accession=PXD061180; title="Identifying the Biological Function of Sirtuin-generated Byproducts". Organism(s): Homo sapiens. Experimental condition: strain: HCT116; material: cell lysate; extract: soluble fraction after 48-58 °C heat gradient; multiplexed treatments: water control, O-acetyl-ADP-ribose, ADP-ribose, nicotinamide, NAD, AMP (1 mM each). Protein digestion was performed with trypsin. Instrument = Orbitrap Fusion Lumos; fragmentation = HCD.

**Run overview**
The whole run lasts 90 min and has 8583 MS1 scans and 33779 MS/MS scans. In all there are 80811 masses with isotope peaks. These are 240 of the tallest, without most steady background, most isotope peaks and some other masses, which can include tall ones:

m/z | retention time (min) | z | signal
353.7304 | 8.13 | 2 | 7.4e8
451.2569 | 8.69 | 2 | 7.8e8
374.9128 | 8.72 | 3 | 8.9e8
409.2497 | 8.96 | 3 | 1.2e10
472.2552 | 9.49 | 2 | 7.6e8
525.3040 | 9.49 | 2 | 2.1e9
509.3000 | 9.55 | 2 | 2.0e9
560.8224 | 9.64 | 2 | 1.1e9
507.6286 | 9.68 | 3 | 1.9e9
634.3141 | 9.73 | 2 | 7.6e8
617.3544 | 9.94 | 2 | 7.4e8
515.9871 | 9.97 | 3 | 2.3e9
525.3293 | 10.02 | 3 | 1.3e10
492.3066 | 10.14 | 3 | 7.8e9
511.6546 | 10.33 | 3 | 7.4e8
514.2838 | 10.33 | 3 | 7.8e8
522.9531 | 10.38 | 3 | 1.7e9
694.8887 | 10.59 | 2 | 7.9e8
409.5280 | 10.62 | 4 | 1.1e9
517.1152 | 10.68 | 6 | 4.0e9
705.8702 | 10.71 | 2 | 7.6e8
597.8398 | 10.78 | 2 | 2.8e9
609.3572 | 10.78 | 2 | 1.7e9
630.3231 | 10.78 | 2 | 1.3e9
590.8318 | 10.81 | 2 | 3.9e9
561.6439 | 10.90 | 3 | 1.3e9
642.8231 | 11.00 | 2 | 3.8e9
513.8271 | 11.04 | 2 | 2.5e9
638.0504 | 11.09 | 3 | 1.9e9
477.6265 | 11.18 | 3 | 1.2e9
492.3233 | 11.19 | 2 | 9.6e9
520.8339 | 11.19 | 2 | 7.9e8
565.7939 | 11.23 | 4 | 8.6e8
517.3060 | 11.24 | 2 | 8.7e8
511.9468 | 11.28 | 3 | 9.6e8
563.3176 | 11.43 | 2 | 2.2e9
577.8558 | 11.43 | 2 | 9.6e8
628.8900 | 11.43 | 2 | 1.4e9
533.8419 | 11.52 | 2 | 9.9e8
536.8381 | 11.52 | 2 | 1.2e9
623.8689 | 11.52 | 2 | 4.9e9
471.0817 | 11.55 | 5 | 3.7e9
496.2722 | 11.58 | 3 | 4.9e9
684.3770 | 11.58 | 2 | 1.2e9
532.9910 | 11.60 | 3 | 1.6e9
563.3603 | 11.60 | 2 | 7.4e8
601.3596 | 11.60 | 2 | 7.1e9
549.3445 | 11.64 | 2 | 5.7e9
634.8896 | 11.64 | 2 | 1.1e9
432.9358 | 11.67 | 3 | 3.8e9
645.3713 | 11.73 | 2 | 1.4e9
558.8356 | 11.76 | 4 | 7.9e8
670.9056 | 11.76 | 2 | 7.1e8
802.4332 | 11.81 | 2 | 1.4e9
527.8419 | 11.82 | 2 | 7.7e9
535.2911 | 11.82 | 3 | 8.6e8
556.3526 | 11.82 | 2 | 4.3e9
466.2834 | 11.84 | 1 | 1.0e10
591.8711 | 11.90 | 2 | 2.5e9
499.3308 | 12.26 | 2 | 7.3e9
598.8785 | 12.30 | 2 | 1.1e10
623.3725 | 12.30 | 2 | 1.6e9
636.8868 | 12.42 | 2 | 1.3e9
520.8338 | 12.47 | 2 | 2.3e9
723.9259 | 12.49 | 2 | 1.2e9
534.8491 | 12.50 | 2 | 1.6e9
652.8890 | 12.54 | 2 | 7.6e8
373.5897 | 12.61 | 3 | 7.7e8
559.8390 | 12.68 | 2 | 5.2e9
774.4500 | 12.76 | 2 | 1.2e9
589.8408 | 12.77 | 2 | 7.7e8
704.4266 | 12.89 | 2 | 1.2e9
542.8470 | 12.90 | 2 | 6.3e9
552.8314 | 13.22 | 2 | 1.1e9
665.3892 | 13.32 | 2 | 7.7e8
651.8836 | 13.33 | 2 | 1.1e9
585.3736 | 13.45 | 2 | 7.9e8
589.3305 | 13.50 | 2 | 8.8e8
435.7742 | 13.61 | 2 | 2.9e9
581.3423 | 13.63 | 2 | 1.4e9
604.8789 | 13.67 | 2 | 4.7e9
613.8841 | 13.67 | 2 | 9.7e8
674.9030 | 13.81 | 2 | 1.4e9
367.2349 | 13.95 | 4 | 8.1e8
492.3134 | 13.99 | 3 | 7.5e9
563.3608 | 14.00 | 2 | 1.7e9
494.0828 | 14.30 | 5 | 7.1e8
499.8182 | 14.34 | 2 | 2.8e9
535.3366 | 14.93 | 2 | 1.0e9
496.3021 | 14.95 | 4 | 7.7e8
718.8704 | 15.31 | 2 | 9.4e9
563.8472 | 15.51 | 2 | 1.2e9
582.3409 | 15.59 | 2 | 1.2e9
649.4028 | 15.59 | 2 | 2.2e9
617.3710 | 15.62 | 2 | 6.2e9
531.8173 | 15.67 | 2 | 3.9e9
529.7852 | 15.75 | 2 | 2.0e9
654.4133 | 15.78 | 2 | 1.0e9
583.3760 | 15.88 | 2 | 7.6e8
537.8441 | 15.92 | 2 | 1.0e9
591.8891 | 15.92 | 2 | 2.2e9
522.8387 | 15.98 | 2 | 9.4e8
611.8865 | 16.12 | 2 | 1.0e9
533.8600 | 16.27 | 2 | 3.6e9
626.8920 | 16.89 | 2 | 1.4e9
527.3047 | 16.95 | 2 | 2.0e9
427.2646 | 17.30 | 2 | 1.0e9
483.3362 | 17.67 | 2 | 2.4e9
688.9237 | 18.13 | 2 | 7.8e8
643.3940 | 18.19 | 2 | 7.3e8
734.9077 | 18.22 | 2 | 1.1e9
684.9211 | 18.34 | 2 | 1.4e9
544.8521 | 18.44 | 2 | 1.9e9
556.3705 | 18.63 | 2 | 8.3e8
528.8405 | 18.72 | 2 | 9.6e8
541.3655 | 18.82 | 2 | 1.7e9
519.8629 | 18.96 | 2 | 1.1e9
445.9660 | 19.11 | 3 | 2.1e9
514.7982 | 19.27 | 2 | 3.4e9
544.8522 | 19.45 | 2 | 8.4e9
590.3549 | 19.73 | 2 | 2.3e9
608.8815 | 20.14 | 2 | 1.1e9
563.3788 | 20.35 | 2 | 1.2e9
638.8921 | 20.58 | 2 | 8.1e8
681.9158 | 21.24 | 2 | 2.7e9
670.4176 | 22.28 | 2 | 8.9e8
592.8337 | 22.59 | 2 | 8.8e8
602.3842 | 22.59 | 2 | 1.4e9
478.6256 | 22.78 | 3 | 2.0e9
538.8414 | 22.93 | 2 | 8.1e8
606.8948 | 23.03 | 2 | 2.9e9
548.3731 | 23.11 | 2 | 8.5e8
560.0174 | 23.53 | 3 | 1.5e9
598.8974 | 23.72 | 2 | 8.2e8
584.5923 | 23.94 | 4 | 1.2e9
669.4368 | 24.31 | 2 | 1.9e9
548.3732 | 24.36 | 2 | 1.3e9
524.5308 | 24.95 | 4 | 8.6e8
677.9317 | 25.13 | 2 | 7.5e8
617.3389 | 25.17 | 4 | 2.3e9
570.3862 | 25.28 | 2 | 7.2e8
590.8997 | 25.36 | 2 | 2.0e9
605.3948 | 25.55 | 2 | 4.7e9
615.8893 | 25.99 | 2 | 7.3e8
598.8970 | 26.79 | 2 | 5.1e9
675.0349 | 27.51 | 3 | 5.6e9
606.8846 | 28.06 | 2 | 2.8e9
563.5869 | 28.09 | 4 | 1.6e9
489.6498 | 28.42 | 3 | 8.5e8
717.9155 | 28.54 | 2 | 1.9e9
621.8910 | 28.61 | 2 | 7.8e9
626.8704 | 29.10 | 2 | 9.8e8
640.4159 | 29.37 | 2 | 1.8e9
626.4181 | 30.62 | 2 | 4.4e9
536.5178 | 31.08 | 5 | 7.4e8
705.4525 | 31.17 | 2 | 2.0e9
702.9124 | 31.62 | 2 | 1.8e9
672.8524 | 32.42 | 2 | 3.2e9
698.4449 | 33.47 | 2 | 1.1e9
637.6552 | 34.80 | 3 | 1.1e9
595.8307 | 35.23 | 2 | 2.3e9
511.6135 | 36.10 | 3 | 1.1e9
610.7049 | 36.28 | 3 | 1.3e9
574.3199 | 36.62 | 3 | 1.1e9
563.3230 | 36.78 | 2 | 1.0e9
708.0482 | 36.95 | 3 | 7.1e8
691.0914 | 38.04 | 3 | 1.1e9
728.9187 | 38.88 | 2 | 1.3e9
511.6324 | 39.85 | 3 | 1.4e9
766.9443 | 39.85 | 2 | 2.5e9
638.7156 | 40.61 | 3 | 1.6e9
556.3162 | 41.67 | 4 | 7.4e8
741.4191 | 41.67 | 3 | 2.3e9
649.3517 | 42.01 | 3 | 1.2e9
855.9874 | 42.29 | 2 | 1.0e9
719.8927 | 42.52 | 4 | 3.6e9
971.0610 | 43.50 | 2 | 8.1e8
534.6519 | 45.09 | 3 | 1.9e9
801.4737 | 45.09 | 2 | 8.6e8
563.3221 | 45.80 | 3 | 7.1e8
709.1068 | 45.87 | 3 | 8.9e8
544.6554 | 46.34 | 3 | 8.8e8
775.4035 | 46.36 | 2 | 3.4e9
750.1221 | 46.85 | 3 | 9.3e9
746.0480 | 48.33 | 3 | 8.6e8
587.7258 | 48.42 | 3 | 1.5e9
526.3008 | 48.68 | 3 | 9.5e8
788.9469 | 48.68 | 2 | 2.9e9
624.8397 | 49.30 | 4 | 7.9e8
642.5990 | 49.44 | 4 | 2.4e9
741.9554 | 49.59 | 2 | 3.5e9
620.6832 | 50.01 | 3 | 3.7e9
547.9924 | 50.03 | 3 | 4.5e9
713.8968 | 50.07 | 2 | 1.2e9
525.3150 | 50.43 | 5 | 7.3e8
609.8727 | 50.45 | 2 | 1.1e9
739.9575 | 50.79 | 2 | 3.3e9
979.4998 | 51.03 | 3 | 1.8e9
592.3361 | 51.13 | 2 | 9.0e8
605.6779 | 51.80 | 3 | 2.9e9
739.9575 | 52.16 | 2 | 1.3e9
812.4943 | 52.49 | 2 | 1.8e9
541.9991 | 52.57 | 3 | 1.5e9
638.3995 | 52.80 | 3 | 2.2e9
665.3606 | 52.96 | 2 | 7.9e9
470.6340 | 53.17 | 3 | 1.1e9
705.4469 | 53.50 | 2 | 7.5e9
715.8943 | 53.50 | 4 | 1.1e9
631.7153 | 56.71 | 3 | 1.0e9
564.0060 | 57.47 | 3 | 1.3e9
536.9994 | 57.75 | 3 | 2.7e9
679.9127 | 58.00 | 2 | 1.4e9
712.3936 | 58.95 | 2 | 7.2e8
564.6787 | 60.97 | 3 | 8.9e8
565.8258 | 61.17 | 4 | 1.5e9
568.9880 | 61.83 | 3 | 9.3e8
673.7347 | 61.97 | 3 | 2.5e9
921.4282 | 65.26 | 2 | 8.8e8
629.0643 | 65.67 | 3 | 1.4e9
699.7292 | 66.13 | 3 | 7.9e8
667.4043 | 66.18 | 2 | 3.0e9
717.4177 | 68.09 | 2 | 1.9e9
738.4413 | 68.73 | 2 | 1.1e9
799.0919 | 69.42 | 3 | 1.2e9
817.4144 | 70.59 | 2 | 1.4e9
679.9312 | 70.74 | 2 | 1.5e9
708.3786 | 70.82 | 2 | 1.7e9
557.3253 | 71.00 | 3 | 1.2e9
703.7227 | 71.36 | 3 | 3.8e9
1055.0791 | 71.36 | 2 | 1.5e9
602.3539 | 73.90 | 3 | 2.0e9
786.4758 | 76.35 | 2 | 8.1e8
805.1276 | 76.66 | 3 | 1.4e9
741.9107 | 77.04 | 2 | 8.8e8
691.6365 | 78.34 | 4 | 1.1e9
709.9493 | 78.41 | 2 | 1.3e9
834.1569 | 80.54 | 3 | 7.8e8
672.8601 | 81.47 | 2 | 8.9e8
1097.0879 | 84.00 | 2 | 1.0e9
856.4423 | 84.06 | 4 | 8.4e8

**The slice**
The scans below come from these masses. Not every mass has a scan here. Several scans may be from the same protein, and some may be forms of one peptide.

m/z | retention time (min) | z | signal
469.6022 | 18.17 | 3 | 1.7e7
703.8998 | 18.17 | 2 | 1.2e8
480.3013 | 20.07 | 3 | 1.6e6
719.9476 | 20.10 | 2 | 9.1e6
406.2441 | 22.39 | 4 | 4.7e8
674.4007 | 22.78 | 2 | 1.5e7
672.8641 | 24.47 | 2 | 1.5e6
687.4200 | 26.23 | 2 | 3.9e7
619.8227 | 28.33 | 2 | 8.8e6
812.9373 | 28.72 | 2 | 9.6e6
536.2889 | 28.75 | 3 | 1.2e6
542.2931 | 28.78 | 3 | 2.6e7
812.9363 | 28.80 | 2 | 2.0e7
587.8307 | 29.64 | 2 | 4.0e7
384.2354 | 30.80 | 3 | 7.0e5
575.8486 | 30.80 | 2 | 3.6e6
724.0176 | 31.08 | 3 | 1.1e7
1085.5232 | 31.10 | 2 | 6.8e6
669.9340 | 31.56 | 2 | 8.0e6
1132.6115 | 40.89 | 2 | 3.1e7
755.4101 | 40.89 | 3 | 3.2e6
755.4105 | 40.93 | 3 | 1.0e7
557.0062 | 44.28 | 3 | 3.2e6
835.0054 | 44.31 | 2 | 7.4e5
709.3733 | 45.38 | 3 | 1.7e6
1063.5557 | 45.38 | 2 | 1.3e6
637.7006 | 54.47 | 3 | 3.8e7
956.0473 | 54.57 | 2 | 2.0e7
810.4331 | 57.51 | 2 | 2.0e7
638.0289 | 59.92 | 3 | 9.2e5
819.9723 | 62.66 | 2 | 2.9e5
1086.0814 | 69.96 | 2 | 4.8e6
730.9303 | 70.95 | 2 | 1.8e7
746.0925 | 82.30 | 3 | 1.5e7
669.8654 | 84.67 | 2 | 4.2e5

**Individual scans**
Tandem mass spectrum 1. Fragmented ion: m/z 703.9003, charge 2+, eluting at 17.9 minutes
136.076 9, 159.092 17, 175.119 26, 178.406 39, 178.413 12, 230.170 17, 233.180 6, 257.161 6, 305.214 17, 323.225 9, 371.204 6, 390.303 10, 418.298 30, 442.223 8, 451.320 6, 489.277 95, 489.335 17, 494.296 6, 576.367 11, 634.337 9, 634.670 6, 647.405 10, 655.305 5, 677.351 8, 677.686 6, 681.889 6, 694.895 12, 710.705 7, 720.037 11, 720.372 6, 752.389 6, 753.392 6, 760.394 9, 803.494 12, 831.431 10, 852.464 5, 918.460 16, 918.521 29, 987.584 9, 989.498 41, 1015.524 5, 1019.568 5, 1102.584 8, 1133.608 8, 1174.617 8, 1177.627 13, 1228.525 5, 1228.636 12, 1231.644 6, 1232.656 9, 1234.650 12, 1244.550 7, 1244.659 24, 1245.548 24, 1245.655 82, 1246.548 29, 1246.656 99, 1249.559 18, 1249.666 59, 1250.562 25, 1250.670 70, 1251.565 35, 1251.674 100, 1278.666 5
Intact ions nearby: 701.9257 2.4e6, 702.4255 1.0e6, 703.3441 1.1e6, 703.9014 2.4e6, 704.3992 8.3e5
Interpreted peaks: y1 +R at 175.119; y4 +TNV at 489.277; y7 +GVD at 760.394; y8 +A at 831.431; y9 +S at 918.460; y10 +A at 989.498; b1 +[TMTpro]-L at 418.298; b2 +A at 489.335; b3 +S at 576.367; b4 +A at 647.405; b6 +GV at 803.494; b7 +D at 918.521; b8 +T at 1019.568; b9 +N at 1133.608; y2-NH3 at 257.161; y3-NH3 at 371.204; a1 at 390.303; p-H2O++ at 694.895; intact tag at 305.214
Hits:
- [TMTpro]-LASAGVDTNVR (confidence 99%)
Source protein: Chromatin assembly factor 1 subunit B (CHAF1B, Q13112)

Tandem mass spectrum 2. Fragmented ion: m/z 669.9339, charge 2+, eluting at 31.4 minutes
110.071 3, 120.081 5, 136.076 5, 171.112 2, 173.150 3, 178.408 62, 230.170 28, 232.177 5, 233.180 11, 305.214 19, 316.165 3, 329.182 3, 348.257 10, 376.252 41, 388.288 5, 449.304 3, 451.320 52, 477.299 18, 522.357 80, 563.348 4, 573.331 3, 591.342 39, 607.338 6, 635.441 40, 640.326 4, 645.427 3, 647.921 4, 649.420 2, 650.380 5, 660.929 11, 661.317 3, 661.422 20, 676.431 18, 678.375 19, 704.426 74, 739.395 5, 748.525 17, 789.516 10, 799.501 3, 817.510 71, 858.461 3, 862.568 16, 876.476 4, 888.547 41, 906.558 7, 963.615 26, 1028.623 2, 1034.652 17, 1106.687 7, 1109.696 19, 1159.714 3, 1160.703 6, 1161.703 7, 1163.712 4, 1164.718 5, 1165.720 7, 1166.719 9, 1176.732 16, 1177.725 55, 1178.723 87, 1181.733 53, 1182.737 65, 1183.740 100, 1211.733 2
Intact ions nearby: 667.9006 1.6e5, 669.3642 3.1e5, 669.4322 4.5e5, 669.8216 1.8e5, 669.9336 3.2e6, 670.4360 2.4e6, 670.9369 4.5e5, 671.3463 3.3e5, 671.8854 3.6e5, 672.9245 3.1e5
Interpreted peaks: y1 +K[TMTpro] at 451.320; y2 +A at 522.357; y3 +I at 635.441; y4 +L at 748.525; y5 +N at 862.568; y6 +T at 963.615; b1 +[TMTpro]-A at 376.252; b2 +T at 477.299; b3 +N at 591.342; b4 +L at 704.426; b5 +I at 817.510; b6 +A at 888.547; b3-H2O at 573.331; b5-H2O at 799.501; a1 at 348.257; a2 at 449.304; a3 at 563.348; a4 at 676.431; a5 at 789.516; p-H2O++ at 660.929; p-NH3++ at 661.422; int. TNL at 329.182; intact tag at 305.214
Hits:
- [TMTpro]-ATNLIAK[TMTpro] (confidence 99%)
Source protein: Mitochondrial ribonuclease P catalytic subunit (PRORP, O15091)

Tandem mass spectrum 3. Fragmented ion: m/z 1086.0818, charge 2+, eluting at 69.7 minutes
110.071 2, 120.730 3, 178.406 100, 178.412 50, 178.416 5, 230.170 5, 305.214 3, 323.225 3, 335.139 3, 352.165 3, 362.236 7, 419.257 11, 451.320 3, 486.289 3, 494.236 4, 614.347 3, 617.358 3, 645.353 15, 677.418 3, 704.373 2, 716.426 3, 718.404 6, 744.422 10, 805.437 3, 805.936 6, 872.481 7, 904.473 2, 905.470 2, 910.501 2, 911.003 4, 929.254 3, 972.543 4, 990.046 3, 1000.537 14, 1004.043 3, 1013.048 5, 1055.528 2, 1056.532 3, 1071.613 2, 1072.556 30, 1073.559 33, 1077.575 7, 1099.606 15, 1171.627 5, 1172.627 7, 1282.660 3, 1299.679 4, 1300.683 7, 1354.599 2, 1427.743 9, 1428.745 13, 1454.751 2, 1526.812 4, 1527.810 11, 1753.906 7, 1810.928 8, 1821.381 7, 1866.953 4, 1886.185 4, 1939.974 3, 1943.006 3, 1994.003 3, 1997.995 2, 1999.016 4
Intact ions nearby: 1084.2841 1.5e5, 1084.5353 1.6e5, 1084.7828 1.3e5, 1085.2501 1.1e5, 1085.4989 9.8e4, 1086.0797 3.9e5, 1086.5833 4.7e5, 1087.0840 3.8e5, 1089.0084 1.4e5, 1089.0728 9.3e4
Interpreted peaks: y2 +WF at 352.165; y5 +RPL at 718.404; y7 +GE at 904.473; y9 +PA at 1072.556; y10 +V at 1171.627; y11 +Q at 1299.679; y12 +Q at 1427.743; y13 +V at 1526.812; y16++ +GPE at 905.470; b1 +[TMTpro]-G at 362.236; b2 +G at 419.257; b4 +PE at 645.353; b5 +V at 744.422; b6 +Q at 872.481; b7 +Q at 1000.537; b8 +V at 1099.606; b13++ at 805.437; b15++ +PL at 910.501; y9-NH3 at 1055.528; y11-NH3 at 1282.660; a4 at 617.358; a5 at 716.426; a7 at 972.543; a8 at 1071.613; p-NH3++ at 1077.575; intact tag at 305.214; b13++ 13C at 805.936; b15++ 13C at 911.003; y9 13C at 1073.559; y10 13C at 1172.627; y12 13C at 1428.745
Hits:
- [TMTpro]-GGPEVQQVPAGERPLWF (confidence 99%)
Source protein: Fatty acid synthase (FASN, P49327)

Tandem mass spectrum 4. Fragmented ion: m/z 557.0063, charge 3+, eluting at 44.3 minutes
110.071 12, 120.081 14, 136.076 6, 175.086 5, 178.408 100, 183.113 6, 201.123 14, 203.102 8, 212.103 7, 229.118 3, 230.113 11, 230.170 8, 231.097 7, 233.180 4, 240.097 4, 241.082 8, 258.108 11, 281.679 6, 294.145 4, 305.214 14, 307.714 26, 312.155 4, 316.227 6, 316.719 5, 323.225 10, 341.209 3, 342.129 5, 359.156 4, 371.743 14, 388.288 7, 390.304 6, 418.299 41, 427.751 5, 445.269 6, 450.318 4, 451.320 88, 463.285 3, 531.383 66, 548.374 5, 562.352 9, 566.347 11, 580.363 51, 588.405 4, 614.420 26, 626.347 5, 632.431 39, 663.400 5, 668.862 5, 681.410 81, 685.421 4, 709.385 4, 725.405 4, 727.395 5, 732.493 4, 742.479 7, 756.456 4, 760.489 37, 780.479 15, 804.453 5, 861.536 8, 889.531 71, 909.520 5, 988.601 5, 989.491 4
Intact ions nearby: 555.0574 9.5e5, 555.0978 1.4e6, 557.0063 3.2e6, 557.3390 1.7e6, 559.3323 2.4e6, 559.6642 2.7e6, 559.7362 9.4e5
Interpreted peaks: y1 +K[TMTpro] at 451.320; y2 +E at 580.363; y3 +T at 681.410; y3++ at 341.209; y4 +V at 780.479; y5 +E at 909.520; b1 +[TMTpro]-L at 418.299; b2 +L at 531.383; b3 +T at 632.431; b4 +Q at 760.489; b5 +E at 889.531; b6 +V at 988.601; y2-H2O at 562.352; y2-H2O++ at 281.679; y3-H2O at 663.400; b3-H2O at 614.420; b4-H2O at 742.479; a1 at 390.304; a4 at 732.493; a5 at 861.536; int. VT-H2O at 183.113; int. VT at 201.123; int. TE-CO at 203.102; int. TQ-H2O at 212.103; int. EV at 229.118; int. TQ at 230.113; int. TE at 231.097; int. QE-H2O at 240.097; int. QE at 258.108; int. TQE at 359.156; intact tag at 305.214
Hits:
- [TMTpro]-LLTQEVTEK[TMTpro] (confidence 99%)
Source protein: Suppressor APC domain-containing protein 2 (SAPCD2, Q86UD0)

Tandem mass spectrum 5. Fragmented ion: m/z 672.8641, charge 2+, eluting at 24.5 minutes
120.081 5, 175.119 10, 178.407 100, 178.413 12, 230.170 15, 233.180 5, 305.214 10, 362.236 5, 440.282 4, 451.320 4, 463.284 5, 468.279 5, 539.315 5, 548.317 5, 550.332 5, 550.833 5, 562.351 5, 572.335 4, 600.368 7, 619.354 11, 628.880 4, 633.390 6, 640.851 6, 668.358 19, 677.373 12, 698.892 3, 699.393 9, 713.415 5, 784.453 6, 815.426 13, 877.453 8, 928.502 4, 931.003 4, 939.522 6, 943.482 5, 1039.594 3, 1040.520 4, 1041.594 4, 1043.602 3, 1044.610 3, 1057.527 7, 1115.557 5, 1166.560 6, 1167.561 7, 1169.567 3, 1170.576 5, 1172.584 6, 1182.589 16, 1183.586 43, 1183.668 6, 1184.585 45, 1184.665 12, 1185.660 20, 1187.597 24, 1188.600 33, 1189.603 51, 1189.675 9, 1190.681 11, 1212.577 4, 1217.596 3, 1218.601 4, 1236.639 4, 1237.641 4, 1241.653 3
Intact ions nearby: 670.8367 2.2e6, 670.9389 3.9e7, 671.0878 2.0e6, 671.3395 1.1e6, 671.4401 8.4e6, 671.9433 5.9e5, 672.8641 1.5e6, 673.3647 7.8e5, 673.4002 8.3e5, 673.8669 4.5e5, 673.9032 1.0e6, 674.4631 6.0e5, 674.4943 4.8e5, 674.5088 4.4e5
Interpreted peaks: y1 +R at 175.119; y5 at 677.373; y7 +AE at 877.453; b1 +[TMTpro]-Y at 468.279; b2 +A at 539.315; b3 +E at 668.358; b4 +F at 815.426; b5 +Q at 943.482; b6 +N at 1057.527; a1 at 440.282; immonium F at 120.081; intact tag at 305.214
Hits:
- [TMTpro]-YAEFQNIR (confidence 90%)
Source protein: Transmembrane protein 87A (TMEM87A, Q8NBN3)

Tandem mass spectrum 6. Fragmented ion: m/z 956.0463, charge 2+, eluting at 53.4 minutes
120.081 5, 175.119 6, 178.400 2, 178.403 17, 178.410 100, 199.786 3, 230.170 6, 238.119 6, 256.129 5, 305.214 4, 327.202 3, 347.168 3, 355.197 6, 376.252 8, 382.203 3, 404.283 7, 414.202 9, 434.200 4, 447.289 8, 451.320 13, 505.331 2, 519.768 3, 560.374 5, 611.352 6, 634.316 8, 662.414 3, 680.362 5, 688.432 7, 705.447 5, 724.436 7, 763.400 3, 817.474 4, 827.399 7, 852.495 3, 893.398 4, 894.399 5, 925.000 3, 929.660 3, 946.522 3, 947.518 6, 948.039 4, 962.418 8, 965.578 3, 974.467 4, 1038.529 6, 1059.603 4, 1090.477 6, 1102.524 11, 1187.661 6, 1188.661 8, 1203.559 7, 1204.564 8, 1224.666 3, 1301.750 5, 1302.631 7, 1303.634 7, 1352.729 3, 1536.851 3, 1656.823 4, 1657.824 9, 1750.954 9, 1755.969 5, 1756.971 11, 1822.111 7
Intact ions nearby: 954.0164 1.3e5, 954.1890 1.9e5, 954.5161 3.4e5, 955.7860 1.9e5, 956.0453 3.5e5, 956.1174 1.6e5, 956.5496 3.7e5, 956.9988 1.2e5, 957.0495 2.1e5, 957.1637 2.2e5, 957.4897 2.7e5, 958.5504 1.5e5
Interpreted peaks: y1 +K[TMTpro] at 451.320; y2 +C[Carbamidomethyl] at 611.352; y3 +L at 724.436; y4 +Q at 852.495; y5 +L at 965.578; b1 +[TMTpro]-A at 376.252; b2 +A at 447.289; b3 +L at 560.374; b4 +Q at 688.432; b5 +E at 817.474; b6 +E at 946.522; b7 +L at 1059.603; b8 +Q at 1187.661; intact tag at 305.214; b8 13C at 1188.661
Hits:
- [TMTpro]-AALQEELQLC[Carbamidomethyl]K[TMTpro] (confidence 99%)
Source protein: Fatty acid synthase (FASN, P49327)

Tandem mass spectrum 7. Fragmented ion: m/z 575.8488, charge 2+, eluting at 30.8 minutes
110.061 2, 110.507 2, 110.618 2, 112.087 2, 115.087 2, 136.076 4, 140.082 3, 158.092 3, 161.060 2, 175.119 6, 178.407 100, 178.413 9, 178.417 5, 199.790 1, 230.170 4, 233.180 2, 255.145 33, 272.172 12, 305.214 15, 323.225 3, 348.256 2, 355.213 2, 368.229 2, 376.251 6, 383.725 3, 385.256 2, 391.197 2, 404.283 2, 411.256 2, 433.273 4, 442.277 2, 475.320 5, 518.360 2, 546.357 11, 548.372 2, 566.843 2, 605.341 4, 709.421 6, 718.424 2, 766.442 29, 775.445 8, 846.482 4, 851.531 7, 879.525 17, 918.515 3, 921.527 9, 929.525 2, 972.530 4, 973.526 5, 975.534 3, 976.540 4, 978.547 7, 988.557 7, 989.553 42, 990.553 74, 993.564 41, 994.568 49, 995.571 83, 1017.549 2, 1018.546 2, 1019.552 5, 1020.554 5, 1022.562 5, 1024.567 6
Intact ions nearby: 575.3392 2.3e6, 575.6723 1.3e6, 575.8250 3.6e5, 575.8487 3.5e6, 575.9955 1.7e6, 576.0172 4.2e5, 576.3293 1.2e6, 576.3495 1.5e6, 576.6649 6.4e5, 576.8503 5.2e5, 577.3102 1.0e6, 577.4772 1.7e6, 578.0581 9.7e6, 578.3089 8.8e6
Interpreted peaks: y1 +R at 175.119; y2 +P at 272.172; y3 +L at 385.256; y4 +G at 442.277; y5 +Y at 605.341; y6 +L at 718.424; y7 +G at 775.445; b1 +[TMTpro]-A at 376.251; b2 +G at 433.273; b3 +L at 546.357; b4 +Y at 709.421; b5 +G at 766.442; b6 +L at 879.525; y1-NH3 at 158.092; y2-NH3 at 255.145; y3-NH3 at 368.229; a1 at 348.256; a3 at 518.360; a6 at 851.531; p-H2O++ at 566.843; int. GLYG at 391.197; immonium R-NH3 at 112.087; immonium Y at 136.076; intact tag at 305.214
Hits:
- [TMTpro]-AGLYGLPR (confidence 99%)
Source protein: Fatty acid synthase (FASN, P49327)

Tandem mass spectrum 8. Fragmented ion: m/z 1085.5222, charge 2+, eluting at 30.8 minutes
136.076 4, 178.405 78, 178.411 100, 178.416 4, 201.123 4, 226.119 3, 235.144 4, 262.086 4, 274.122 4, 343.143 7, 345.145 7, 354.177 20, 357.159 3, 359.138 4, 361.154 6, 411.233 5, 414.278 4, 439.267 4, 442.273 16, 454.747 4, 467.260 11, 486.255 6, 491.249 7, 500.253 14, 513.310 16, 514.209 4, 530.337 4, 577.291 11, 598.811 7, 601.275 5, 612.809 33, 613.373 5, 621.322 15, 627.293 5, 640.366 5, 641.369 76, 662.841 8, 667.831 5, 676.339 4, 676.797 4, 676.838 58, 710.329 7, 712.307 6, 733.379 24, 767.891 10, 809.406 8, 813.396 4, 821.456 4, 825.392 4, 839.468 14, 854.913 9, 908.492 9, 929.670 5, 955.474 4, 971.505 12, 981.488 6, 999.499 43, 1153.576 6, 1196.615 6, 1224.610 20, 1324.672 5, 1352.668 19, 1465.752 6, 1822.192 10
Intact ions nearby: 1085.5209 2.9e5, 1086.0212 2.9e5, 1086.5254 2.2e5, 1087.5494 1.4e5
Interpreted peaks: y2 +YY at 345.145; b1 +[TMTpro]-H at 442.273; b2 +A at 513.310; b3 +Q at 641.369; b5 +PT at 839.468; b6 +C[Carbamidomethyl] at 999.499; b8 +PG at 1153.576; b8++ at 577.291; b9 +A at 1224.610; b9++ at 612.809; b10 +Q at 1352.668; b10++ at 676.838; b11 +L at 1465.752; b11++ at 733.379; b12++ +C[Carbamidomethyl] at 813.396; b5-H2O at 821.456; b6-H2O at 981.488; b10-H2O++ at 667.831; b13-H2O++ at 854.913; a1 at 414.278; a3 at 613.373; a6 at 971.505; a9 at 1196.615; a10 at 1324.672; int. TV at 201.123; int. QP at 226.119; int. TC[Carbamidomethyl] at 262.086; int. LC[Carbamidomethyl] at 274.122; int. C[Carbamidomethyl]TV-H2O at 343.143; int. PGAQ at 354.177; int. PTC[Carbamidomethyl] at 359.138; int. C[Carbamidomethyl]TV at 361.154; int. PGAQL at 467.260; int. PGAQLC[Carbamidomethyl] at 627.293; immonium Y at 136.076
Hits:
- [TMTpro]-HAQPTC[Carbamidomethyl]PGAQLC[Carbamidomethyl]TVYY (confidence 99%)
Source protein: Fatty acid synthase (FASN, P49327)

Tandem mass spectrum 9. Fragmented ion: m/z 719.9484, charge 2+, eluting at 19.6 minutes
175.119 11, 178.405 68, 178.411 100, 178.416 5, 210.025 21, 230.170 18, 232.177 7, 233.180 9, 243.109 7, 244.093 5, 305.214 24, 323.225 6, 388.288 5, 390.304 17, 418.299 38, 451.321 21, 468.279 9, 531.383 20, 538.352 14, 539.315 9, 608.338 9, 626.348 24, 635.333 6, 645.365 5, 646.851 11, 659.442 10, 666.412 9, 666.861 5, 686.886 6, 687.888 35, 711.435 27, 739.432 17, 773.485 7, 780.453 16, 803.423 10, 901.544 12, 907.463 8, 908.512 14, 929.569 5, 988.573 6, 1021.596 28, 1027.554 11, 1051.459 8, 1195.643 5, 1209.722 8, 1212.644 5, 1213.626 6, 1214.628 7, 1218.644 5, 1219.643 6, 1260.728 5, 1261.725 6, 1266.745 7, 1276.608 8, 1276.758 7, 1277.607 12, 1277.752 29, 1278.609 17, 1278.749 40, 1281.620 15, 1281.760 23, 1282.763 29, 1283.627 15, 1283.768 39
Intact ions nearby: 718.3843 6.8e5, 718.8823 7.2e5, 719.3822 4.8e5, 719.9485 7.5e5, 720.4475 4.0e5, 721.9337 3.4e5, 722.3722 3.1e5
Interpreted peaks: y1 +K[TMTpro] at 451.321; y2 +S at 538.352; y3 +Q at 666.412; y4 +N at 780.453; y5 +Q at 908.512; y6 +L at 1021.596; b1 +[TMTpro]-I at 418.299; b2 +L at 531.383; b3 +Q at 659.442; b4 +N at 773.485; b5 +Q at 901.544; b6 +S at 988.573; a1 at 390.304; p-NH3++ at 711.435; intact tag at 305.214
Hits:
- [TMTpro]-ILQNQSK[TMTpro] (confidence 99%)
Source protein: Kinetochore-associated protein DSN1 homolog (DSN1, Q9H410)

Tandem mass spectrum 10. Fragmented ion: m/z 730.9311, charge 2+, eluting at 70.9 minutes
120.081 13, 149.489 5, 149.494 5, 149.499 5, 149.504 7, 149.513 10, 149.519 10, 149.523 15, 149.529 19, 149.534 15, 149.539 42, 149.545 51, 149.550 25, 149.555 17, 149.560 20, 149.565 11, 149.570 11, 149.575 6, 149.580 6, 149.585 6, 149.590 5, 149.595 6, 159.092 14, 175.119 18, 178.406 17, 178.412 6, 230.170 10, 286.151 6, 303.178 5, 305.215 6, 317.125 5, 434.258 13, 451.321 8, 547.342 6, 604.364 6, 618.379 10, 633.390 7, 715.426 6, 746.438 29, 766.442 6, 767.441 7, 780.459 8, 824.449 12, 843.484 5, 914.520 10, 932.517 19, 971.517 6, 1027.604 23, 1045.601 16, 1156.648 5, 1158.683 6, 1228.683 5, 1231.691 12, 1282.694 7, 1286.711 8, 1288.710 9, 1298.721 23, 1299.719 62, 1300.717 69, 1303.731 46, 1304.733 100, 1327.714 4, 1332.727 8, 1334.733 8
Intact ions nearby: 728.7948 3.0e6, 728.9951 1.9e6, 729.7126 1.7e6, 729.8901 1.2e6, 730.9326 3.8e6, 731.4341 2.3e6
Interpreted peaks: y1 +R at 175.119; y2 +Q at 303.178; y5 +WLI at 715.426; y6 +Q at 843.484; y7 +A at 914.520; y8 +L at 1027.604; b1 +[TMTpro]-E at 434.258; b2 +L at 547.342; b3 +A at 618.379; b4 +Q at 746.438; b5 +W at 932.517; b6 +L at 1045.601; b7 +I at 1158.683; y2-NH3 at 286.151; immonium W at 159.092; intact tag at 305.215
Hits:
- [TMTpro]-ELAQWLIQR (confidence 99%)
Source protein: Fatty acid synthase (FASN, P49327)

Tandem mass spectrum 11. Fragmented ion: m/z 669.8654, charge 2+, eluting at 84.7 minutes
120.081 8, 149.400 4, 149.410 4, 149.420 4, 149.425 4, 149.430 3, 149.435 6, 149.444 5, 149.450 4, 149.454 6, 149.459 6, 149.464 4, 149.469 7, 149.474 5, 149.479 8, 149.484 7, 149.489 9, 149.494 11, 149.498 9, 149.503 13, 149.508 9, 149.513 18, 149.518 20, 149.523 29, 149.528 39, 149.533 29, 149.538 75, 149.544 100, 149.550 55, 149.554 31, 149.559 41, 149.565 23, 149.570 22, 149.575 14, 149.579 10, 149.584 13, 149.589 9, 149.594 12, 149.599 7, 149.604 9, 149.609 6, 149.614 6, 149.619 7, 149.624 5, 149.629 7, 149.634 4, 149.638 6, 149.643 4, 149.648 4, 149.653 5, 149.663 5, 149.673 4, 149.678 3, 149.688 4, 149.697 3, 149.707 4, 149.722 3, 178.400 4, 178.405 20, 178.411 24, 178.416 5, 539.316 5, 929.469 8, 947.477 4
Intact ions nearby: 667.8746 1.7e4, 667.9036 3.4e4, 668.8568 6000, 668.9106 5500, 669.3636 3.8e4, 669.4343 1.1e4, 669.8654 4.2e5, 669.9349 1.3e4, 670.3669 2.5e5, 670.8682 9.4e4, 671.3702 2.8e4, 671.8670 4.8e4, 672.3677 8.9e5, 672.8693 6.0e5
Interpreted peaks: no ion series assigned
Hits: none found

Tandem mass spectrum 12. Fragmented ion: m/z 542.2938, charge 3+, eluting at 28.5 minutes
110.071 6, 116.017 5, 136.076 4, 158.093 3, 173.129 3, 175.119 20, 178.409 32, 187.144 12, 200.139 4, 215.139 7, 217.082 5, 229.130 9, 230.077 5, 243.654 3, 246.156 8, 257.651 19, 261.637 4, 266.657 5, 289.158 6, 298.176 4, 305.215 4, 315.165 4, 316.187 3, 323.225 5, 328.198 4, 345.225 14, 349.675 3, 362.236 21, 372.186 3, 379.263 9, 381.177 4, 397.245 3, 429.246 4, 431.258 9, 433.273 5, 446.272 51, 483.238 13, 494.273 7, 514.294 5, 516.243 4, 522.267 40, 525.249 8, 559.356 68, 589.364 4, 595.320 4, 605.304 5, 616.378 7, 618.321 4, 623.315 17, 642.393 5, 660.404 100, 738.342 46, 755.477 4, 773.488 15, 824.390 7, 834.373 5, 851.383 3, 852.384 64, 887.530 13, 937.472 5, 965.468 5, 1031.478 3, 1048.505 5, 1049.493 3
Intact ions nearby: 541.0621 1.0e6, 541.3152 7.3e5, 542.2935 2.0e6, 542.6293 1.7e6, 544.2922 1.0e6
Interpreted peaks: y1 +R at 175.119; y2 +A at 246.156; y3 +V at 345.225; y4 +T at 446.272; y5 +L at 559.356; y6 +T at 660.404; y7 +L at 773.488; y8 +N at 887.530; b1 +[TMTpro]-G at 362.236; b2 +C[Carbamidomethyl] at 522.267; b3 +T at 623.315; b4 +D at 738.342; b5 +N at 852.384; b6 +L at 965.468; y1-NH3 at 158.093; y2-NH3 at 229.130; y3-NH3 at 328.198; y4-NH3 at 429.246; y6-H2O at 642.393; y7-H2O at 755.477; b3-H2O at 605.304; b5-H2O at 834.373; b7-H2O at 1048.505; b7-NH3 at 1049.493; a2 at 494.273; a3 at 595.320; a5 at 824.390; a6 at 937.472; int. LT-CO at 187.144; int. LT at 215.139; int. TD at 217.082; int. DN at 230.077; int. TLT-H2O at 298.176; int. TLT at 316.187; intact tag at 305.215
Hits:
- [TMTpro]-GC[Carbamidomethyl]TDNLTLTVAR (confidence 99%)
Source protein: PDZ and LIM domain protein 1 (PDLIM1, O00151)

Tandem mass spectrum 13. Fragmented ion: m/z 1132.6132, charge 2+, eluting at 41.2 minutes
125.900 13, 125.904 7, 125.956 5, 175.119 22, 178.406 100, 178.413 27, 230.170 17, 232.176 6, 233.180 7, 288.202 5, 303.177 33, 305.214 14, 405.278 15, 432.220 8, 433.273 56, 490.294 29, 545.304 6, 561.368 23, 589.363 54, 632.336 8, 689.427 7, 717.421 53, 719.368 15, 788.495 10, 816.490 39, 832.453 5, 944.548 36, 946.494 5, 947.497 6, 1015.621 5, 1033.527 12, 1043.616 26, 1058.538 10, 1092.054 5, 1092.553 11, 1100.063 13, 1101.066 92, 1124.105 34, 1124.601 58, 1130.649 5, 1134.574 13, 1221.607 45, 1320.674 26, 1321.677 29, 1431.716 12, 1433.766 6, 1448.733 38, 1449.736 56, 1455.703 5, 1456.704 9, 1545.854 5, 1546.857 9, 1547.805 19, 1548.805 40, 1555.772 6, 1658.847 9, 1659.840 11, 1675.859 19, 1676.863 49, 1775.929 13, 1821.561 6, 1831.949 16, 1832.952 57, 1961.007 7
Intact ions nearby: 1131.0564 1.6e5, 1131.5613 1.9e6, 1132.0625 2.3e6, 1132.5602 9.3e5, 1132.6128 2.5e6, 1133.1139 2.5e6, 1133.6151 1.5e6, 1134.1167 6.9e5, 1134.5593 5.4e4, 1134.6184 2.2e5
Interpreted peaks: y1 +R at 175.119; y3 +GA at 303.177; y4 +E at 432.220; y5 +L at 545.304; y6 +S at 632.336; y7 +S at 719.368; y8 +I at 832.453; y9 +N at 946.494; y10 +S at 1033.527; y11 +T at 1134.574; y12 +S at 1221.607; y13 +V at 1320.674; y14 +Q at 1448.733; y15 +V at 1547.805; y16 +Q at 1675.859; y18 +GV at 1831.949; b1 +[TMTpro]-Q at 433.273; b2 +G at 490.294; b3 +V at 589.363; b4 +Q at 717.421; b5 +V at 816.490; b6 +Q at 944.548; b7 +V at 1043.616; b8 +S at 1130.649; b12 at 1545.854; y14-NH3 at 1431.716; y16-NH3 at 1658.847; a1 at 405.278; a3 at 561.368; a4 at 689.427; a5 at 788.495; a7 at 1015.621; p-NH3++ at 1124.105; intact tag at 305.214; p-NH3++ 13C at 1124.601; y13 13C at 1321.677; y14 13C at 1449.736; b12 13C at 1546.857; y16-NH3 13C at 1659.840
Hits:
- [TMTpro]-QGVQVQVSTSNISSLEGAR (confidence 99%)
Source protein: Fatty acid synthase (FASN, P49327)

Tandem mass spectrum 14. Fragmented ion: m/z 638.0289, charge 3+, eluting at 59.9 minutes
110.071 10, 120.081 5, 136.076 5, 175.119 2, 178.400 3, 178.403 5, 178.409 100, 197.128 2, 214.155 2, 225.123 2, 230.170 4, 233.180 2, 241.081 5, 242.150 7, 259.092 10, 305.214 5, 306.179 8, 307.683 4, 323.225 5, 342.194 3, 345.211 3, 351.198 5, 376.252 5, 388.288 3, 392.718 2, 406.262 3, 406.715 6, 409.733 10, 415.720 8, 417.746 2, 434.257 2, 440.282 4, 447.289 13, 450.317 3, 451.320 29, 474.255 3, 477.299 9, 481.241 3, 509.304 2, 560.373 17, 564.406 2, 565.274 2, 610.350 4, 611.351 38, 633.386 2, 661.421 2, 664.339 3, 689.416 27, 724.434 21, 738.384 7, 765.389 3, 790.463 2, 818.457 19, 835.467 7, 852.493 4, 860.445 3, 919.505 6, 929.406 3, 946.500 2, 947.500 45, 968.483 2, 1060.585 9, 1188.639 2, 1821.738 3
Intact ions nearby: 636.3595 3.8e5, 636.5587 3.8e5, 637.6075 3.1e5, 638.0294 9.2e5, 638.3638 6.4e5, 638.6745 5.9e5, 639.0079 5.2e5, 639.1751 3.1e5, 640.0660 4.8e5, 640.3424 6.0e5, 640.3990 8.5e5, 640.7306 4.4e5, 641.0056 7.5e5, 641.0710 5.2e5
Relative to scan 6, this peptide measures about 0.99 Da heavier. Recurring here: scan 6's b1, b2, b3, y1, y2, y3 and y4. Shifted by that mass: scan 6's b4 to 689.416, b5 to 818.457, b6 to 947.500, b7 to 1060.585, b8 to 1188.639.
Interpreted peaks: y1 +K[TMTpro] at 451.320; y2 +C[Carbamidomethyl] at 611.351; y2++ at 306.179; y3 +L at 724.434; y4 +Q at 852.493; b1 +[TMTpro]-A at 376.252; b2 +A at 447.289; b3 +L at 560.373; b4 +Q[Deamidated] at 689.416; b5 +E at 818.457; b6 +E at 947.500; b7 +L at 1060.585; b8 +Q at 1188.639; y4-NH3 at 835.467; a4 at 661.421; a5 at 790.463; a6 at 919.505; int. LQ-CO at 214.155; int. Q[Deamidated]E-H2O at 241.081; int. LQ at 242.150; int. Q[Deamidated]E at 259.092; intact tag at 305.214
Hits:
- [TMTpro]-AALQ[Deamidated]EELQLC[Carbamidomethyl]K[TMTpro] (confidence 99%)
Source protein: Fatty acid synthase (FASN, P49327)

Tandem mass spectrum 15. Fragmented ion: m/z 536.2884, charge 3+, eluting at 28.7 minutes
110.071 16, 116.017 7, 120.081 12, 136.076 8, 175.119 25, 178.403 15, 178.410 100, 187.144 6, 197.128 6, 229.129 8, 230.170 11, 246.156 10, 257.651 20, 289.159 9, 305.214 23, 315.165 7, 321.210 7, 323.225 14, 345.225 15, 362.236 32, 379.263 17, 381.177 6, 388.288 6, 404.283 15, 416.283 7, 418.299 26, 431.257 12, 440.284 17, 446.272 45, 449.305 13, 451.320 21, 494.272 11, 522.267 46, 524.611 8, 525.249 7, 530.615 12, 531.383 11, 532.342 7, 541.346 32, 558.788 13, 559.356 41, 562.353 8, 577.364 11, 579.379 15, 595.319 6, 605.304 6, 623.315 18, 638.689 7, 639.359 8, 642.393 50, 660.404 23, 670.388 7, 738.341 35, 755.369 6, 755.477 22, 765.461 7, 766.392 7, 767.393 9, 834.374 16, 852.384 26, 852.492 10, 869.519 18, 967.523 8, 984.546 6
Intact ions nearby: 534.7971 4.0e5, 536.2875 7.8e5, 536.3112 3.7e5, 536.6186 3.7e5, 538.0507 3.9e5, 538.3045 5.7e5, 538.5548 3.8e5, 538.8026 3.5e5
Interpreted peaks: no ion series assigned
Hits: unknown

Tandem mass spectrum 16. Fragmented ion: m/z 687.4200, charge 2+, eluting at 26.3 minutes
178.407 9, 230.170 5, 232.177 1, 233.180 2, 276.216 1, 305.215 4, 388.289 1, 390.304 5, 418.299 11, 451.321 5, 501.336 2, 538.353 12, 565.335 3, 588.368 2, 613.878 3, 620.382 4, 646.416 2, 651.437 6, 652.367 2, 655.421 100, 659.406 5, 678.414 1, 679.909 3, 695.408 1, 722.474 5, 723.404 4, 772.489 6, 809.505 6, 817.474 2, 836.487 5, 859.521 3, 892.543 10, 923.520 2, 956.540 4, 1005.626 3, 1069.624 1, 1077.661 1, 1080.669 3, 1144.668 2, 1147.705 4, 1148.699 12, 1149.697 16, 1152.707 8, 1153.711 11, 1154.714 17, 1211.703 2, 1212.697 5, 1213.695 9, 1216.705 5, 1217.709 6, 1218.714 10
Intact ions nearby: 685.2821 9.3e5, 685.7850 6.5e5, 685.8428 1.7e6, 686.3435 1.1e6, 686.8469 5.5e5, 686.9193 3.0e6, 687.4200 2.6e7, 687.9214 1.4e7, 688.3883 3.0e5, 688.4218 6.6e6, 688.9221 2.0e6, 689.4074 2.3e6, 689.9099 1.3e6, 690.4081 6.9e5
Interpreted peaks: y1 +K[TMTpro] at 451.321; y2 +S at 538.353; y3 +I at 651.437; y4 +A at 722.474; y5 +S at 809.505; y6 +M[Oxidation] at 956.540; b1 +[TMTpro]-L at 418.299; b2 +M[Oxidation] at 565.335; b3 +S at 652.367; b4 +A at 723.404; b5 +I at 836.487; b6 +S at 923.520; y6-CH4SO at 892.543; b2-CH4SO at 501.336; b3-CH4SO at 588.368; b4-CH4SO at 659.406; b5-CH4SO at 772.489; b6-CH4SO at 859.521; a1 at 390.304; a4 at 695.408; p-CH4SO++ at 655.421; p-H2O++ at 678.414; intact tag at 305.215
Hits:
- [TMTpro]-LM[Oxidation]SAISK[TMTpro] (confidence 99%)
Source protein: Fatty acid synthase (FASN, P49327)

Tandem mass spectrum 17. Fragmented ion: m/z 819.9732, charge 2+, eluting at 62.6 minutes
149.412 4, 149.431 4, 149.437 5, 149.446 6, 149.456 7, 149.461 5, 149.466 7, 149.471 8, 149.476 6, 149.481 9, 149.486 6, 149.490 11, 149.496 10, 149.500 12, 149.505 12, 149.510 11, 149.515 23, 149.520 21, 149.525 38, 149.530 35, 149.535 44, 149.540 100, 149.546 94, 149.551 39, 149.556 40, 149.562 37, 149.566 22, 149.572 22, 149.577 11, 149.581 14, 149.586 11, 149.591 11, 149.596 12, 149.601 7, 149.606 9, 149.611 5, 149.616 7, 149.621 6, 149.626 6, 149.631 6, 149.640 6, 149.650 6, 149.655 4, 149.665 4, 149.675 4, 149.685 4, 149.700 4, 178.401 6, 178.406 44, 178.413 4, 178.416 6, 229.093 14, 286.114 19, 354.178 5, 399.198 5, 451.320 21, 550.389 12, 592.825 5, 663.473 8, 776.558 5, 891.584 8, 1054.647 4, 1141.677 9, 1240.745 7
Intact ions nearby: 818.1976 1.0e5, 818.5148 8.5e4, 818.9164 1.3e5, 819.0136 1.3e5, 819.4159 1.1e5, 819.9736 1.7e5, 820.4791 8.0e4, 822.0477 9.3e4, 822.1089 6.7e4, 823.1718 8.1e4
Interpreted peaks: y1 +K[TMTpro] at 451.320; y2 +V at 550.389; y3 +L at 663.473; y4 +L at 776.558; y5 +D at 891.584; y6 +Y at 1054.647; y7 +S at 1141.677; y8 +V at 1240.745; b2 +NN at 229.093; b3 +G at 286.114; b4 +I at 399.198
Hits:
- NNGIVSYDLLVK[TMTpro] (confidence 90%)
Source protein: Mitochondrial ribonuclease P catalytic subunit (PRORP, O15091)

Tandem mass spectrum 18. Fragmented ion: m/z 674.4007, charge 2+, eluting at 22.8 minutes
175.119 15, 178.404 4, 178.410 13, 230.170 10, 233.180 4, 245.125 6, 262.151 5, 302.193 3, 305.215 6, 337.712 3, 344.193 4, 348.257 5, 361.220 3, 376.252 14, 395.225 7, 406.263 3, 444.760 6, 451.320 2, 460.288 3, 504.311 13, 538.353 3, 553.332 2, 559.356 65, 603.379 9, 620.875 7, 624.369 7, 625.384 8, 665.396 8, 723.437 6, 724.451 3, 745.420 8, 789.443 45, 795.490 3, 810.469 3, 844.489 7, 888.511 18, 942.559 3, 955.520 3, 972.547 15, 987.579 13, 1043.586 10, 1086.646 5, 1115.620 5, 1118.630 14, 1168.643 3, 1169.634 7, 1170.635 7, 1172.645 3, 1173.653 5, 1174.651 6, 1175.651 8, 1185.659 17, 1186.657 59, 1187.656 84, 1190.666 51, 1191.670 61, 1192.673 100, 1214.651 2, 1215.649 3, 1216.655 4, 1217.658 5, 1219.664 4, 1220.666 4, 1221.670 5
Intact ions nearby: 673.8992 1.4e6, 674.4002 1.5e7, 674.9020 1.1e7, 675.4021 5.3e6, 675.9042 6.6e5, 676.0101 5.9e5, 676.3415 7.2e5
Interpreted peaks: y1 +R at 175.119; y2 +S at 262.151; y3 +V at 361.220; y4 +V at 460.288; y5 +V at 559.356; y7 +AD at 745.420; y8 +V at 844.489; y9 +Q at 972.547; b1 +[TMTpro]-A at 376.252; b2 +Q at 504.311; b3 +V at 603.379; b5 +AD at 789.443; b6 +V at 888.511; b7 +V at 987.579; b8 +V at 1086.646; y2-NH3 at 245.125; y3-NH3 at 344.193; y9-NH3 at 955.520; a1 at 348.257; p-H2O++ at 665.396; intact tag at 305.215
Hits:
- [TMTpro]-AQVADVVVSR (confidence 99%)
Source protein: Fatty acid synthase (FASN, P49327)

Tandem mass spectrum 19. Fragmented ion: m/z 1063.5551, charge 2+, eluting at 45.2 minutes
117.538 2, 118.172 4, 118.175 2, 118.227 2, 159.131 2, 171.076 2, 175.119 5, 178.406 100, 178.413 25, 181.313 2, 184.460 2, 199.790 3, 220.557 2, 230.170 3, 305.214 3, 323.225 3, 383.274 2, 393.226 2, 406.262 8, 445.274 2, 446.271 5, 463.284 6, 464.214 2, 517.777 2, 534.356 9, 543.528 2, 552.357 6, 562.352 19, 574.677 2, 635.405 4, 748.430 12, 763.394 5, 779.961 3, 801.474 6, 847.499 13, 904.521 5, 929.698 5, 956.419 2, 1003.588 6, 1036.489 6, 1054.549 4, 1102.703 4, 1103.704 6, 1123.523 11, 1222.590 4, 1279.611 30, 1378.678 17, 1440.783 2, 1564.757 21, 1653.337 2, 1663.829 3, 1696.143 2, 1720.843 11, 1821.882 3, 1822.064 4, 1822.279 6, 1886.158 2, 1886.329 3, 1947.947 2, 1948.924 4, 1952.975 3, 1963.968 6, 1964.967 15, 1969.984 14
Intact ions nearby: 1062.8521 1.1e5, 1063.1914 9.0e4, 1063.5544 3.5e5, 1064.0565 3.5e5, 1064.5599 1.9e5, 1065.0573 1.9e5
Interpreted peaks: y1 +R at 175.119; y4 +ALS at 446.271; y7 +TSE at 763.394; y10 +GSE at 1036.489; y11 +S at 1123.523; y12 +V at 1222.590; y13 +G at 1279.611; y14 +V at 1378.678; y15 +W at 1564.757; y16 +V at 1663.829; y17 +G at 1720.843; b1 +[TMTpro]-T at 406.262; b2 +G at 463.284; b3 +V at 562.352; b4 +W at 748.430; b5 +V at 847.499; b6 +G at 904.521; b7 +V at 1003.588; b2-H2O at 445.274; a3 at 534.356; p-H2O++ at 1054.549; intact tag at 305.214
Hits:
- [TMTpro]-TGVWVGVSGSETSEALSR (confidence 99%)
Source protein: Fatty acid synthase (FASN, P49327)

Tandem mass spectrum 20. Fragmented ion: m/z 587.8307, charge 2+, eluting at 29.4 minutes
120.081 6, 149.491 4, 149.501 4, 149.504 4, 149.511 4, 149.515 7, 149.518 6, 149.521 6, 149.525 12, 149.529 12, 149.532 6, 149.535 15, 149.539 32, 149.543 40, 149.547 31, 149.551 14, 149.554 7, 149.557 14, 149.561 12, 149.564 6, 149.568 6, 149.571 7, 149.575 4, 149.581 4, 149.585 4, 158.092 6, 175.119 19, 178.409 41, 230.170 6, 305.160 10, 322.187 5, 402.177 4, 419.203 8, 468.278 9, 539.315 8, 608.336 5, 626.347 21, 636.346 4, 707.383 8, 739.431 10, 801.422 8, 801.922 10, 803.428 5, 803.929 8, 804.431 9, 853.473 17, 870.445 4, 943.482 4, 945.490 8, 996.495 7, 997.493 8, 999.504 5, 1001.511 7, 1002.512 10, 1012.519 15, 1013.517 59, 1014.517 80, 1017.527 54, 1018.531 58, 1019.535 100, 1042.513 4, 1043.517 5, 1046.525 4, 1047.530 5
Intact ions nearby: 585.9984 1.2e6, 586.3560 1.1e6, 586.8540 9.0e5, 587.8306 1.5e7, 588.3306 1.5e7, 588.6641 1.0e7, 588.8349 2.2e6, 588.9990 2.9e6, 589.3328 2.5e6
Interpreted peaks: y1 +R at 175.119; y2 +F at 322.187; y5 +SLN at 636.346; y6 +A at 707.383; b1 +[TMTpro]-Y at 468.278; b2 +A at 539.315; b3 +S at 626.347; b4 +L at 739.431; b5 +N at 853.473; y1-NH3 at 158.092; y2-NH3 at 305.160; y3-NH3 at 419.203; b3-H2O at 608.336; immonium F at 120.081
Hits:
- [TMTpro]-YASLNFR (confidence 85%)
- something unlisted (confidence 15%)
Source protein: Fatty acid synthase (FASN, P49327)

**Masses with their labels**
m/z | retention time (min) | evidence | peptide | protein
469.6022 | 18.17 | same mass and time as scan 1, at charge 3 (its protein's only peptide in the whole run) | [TMTpro]-LASAGVDTNVR | CHAF1B (rests on one peptide)
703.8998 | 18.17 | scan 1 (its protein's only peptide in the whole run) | [TMTpro]-LASAGVDTNVR | CHAF1B (rests on one peptide)
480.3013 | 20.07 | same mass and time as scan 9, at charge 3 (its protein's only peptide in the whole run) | [TMTpro]-ILQNQSK[TMTpro] | DSN1 (rests on one peptide)
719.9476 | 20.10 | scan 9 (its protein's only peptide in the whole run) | [TMTpro]-ILQNQSK[TMTpro] | DSN1 (rests on one peptide)
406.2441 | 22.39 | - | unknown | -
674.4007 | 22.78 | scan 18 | [TMTpro]-AQVADVVVSR | FASN
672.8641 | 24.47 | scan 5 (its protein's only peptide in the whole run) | [TMTpro]-YAEFQNIR | TMEM87A (rests on one peptide)
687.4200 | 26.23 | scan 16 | [TMTpro]-LM[Oxidation]SAISK[TMTpro] | FASN
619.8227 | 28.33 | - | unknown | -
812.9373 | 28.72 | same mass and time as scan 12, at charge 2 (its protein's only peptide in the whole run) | [TMTpro]-GC[Carbamidomethyl]TDNLTLTVAR | PDLIM1 (rests on one peptide)
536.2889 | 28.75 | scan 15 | unknown | -
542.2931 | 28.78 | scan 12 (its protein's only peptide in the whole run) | [TMTpro]-GC[Carbamidomethyl]TDNLTLTVAR | PDLIM1 (rests on one peptide)
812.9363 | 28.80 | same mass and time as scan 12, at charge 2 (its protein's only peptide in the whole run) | [TMTpro]-GC[Carbamidomethyl]TDNLTLTVAR | PDLIM1 (rests on one peptide)
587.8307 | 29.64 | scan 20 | [TMTpro]-YASLNFR | FASN
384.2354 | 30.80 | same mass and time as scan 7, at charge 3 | [TMTpro]-AGLYGLPR | FASN
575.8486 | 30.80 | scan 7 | [TMTpro]-AGLYGLPR | FASN
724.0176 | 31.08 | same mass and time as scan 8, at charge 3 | [TMTpro]-HAQPTC[Carbamidomethyl]PGAQLC[Carbamidomethyl]TVYY | FASN
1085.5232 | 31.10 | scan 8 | [TMTpro]-HAQPTC[Carbamidomethyl]PGAQLC[Carbamidomethyl]TVYY | FASN
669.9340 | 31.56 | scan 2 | [TMTpro]-ATNLIAK[TMTpro] | PRORP
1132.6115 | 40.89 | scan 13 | [TMTpro]-QGVQVQVSTSNISSLEGAR | FASN
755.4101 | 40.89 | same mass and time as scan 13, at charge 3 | [TMTpro]-QGVQVQVSTSNISSLEGAR | FASN
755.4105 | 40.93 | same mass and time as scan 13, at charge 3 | [TMTpro]-QGVQVQVSTSNISSLEGAR | FASN
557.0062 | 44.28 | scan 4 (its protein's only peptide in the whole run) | [TMTpro]-LLTQEVTEK[TMTpro] | SAPCD2 (rests on one peptide)
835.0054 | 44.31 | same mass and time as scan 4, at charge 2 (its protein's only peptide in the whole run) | [TMTpro]-LLTQEVTEK[TMTpro] | SAPCD2 (rests on one peptide)
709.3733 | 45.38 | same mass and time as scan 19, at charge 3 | [TMTpro]-TGVWVGVSGSETSEALSR | FASN
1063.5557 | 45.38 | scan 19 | [TMTpro]-TGVWVGVSGSETSEALSR | FASN
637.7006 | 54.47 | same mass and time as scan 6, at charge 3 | [TMTpro]-AALQEELQLC[Carbamidomethyl]K[TMTpro] | FASN
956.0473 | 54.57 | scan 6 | [TMTpro]-AALQEELQLC[Carbamidomethyl]K[TMTpro] | FASN
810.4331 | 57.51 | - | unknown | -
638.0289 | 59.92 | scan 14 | [TMTpro]-AALQ[Deamidated]EELQLC[Carbamidomethyl]K[TMTpro] | FASN
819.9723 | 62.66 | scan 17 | NNGIVSYDLLVK[TMTpro] | PRORP
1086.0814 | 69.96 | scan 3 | [TMTpro]-GGPEVQQVPAGERPLWF | FASN
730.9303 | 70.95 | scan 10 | [TMTpro]-ELAQWLIQR | FASN
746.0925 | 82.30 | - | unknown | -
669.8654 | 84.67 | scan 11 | unknown | -

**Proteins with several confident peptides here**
- Scans 2 and 17: 2 peptides of Mitochondrial ribonuclease P catalytic subunit (PRORP, O15091). These scans cover residues 58-64 and 169-180 of its 583 residues.
- Scans 3, 6, 7, 8, 10, 13, 14, 16, 18, 19 and 20: 10 peptides of Fatty acid synthase (FASN, P49327). These scans cover residues 42-49, 105-122, 478-494, 1073-1082, 1132-1142, 1553-1574, 1872-1878, 1899-1907 and 1935-1953 of its 2511 residues.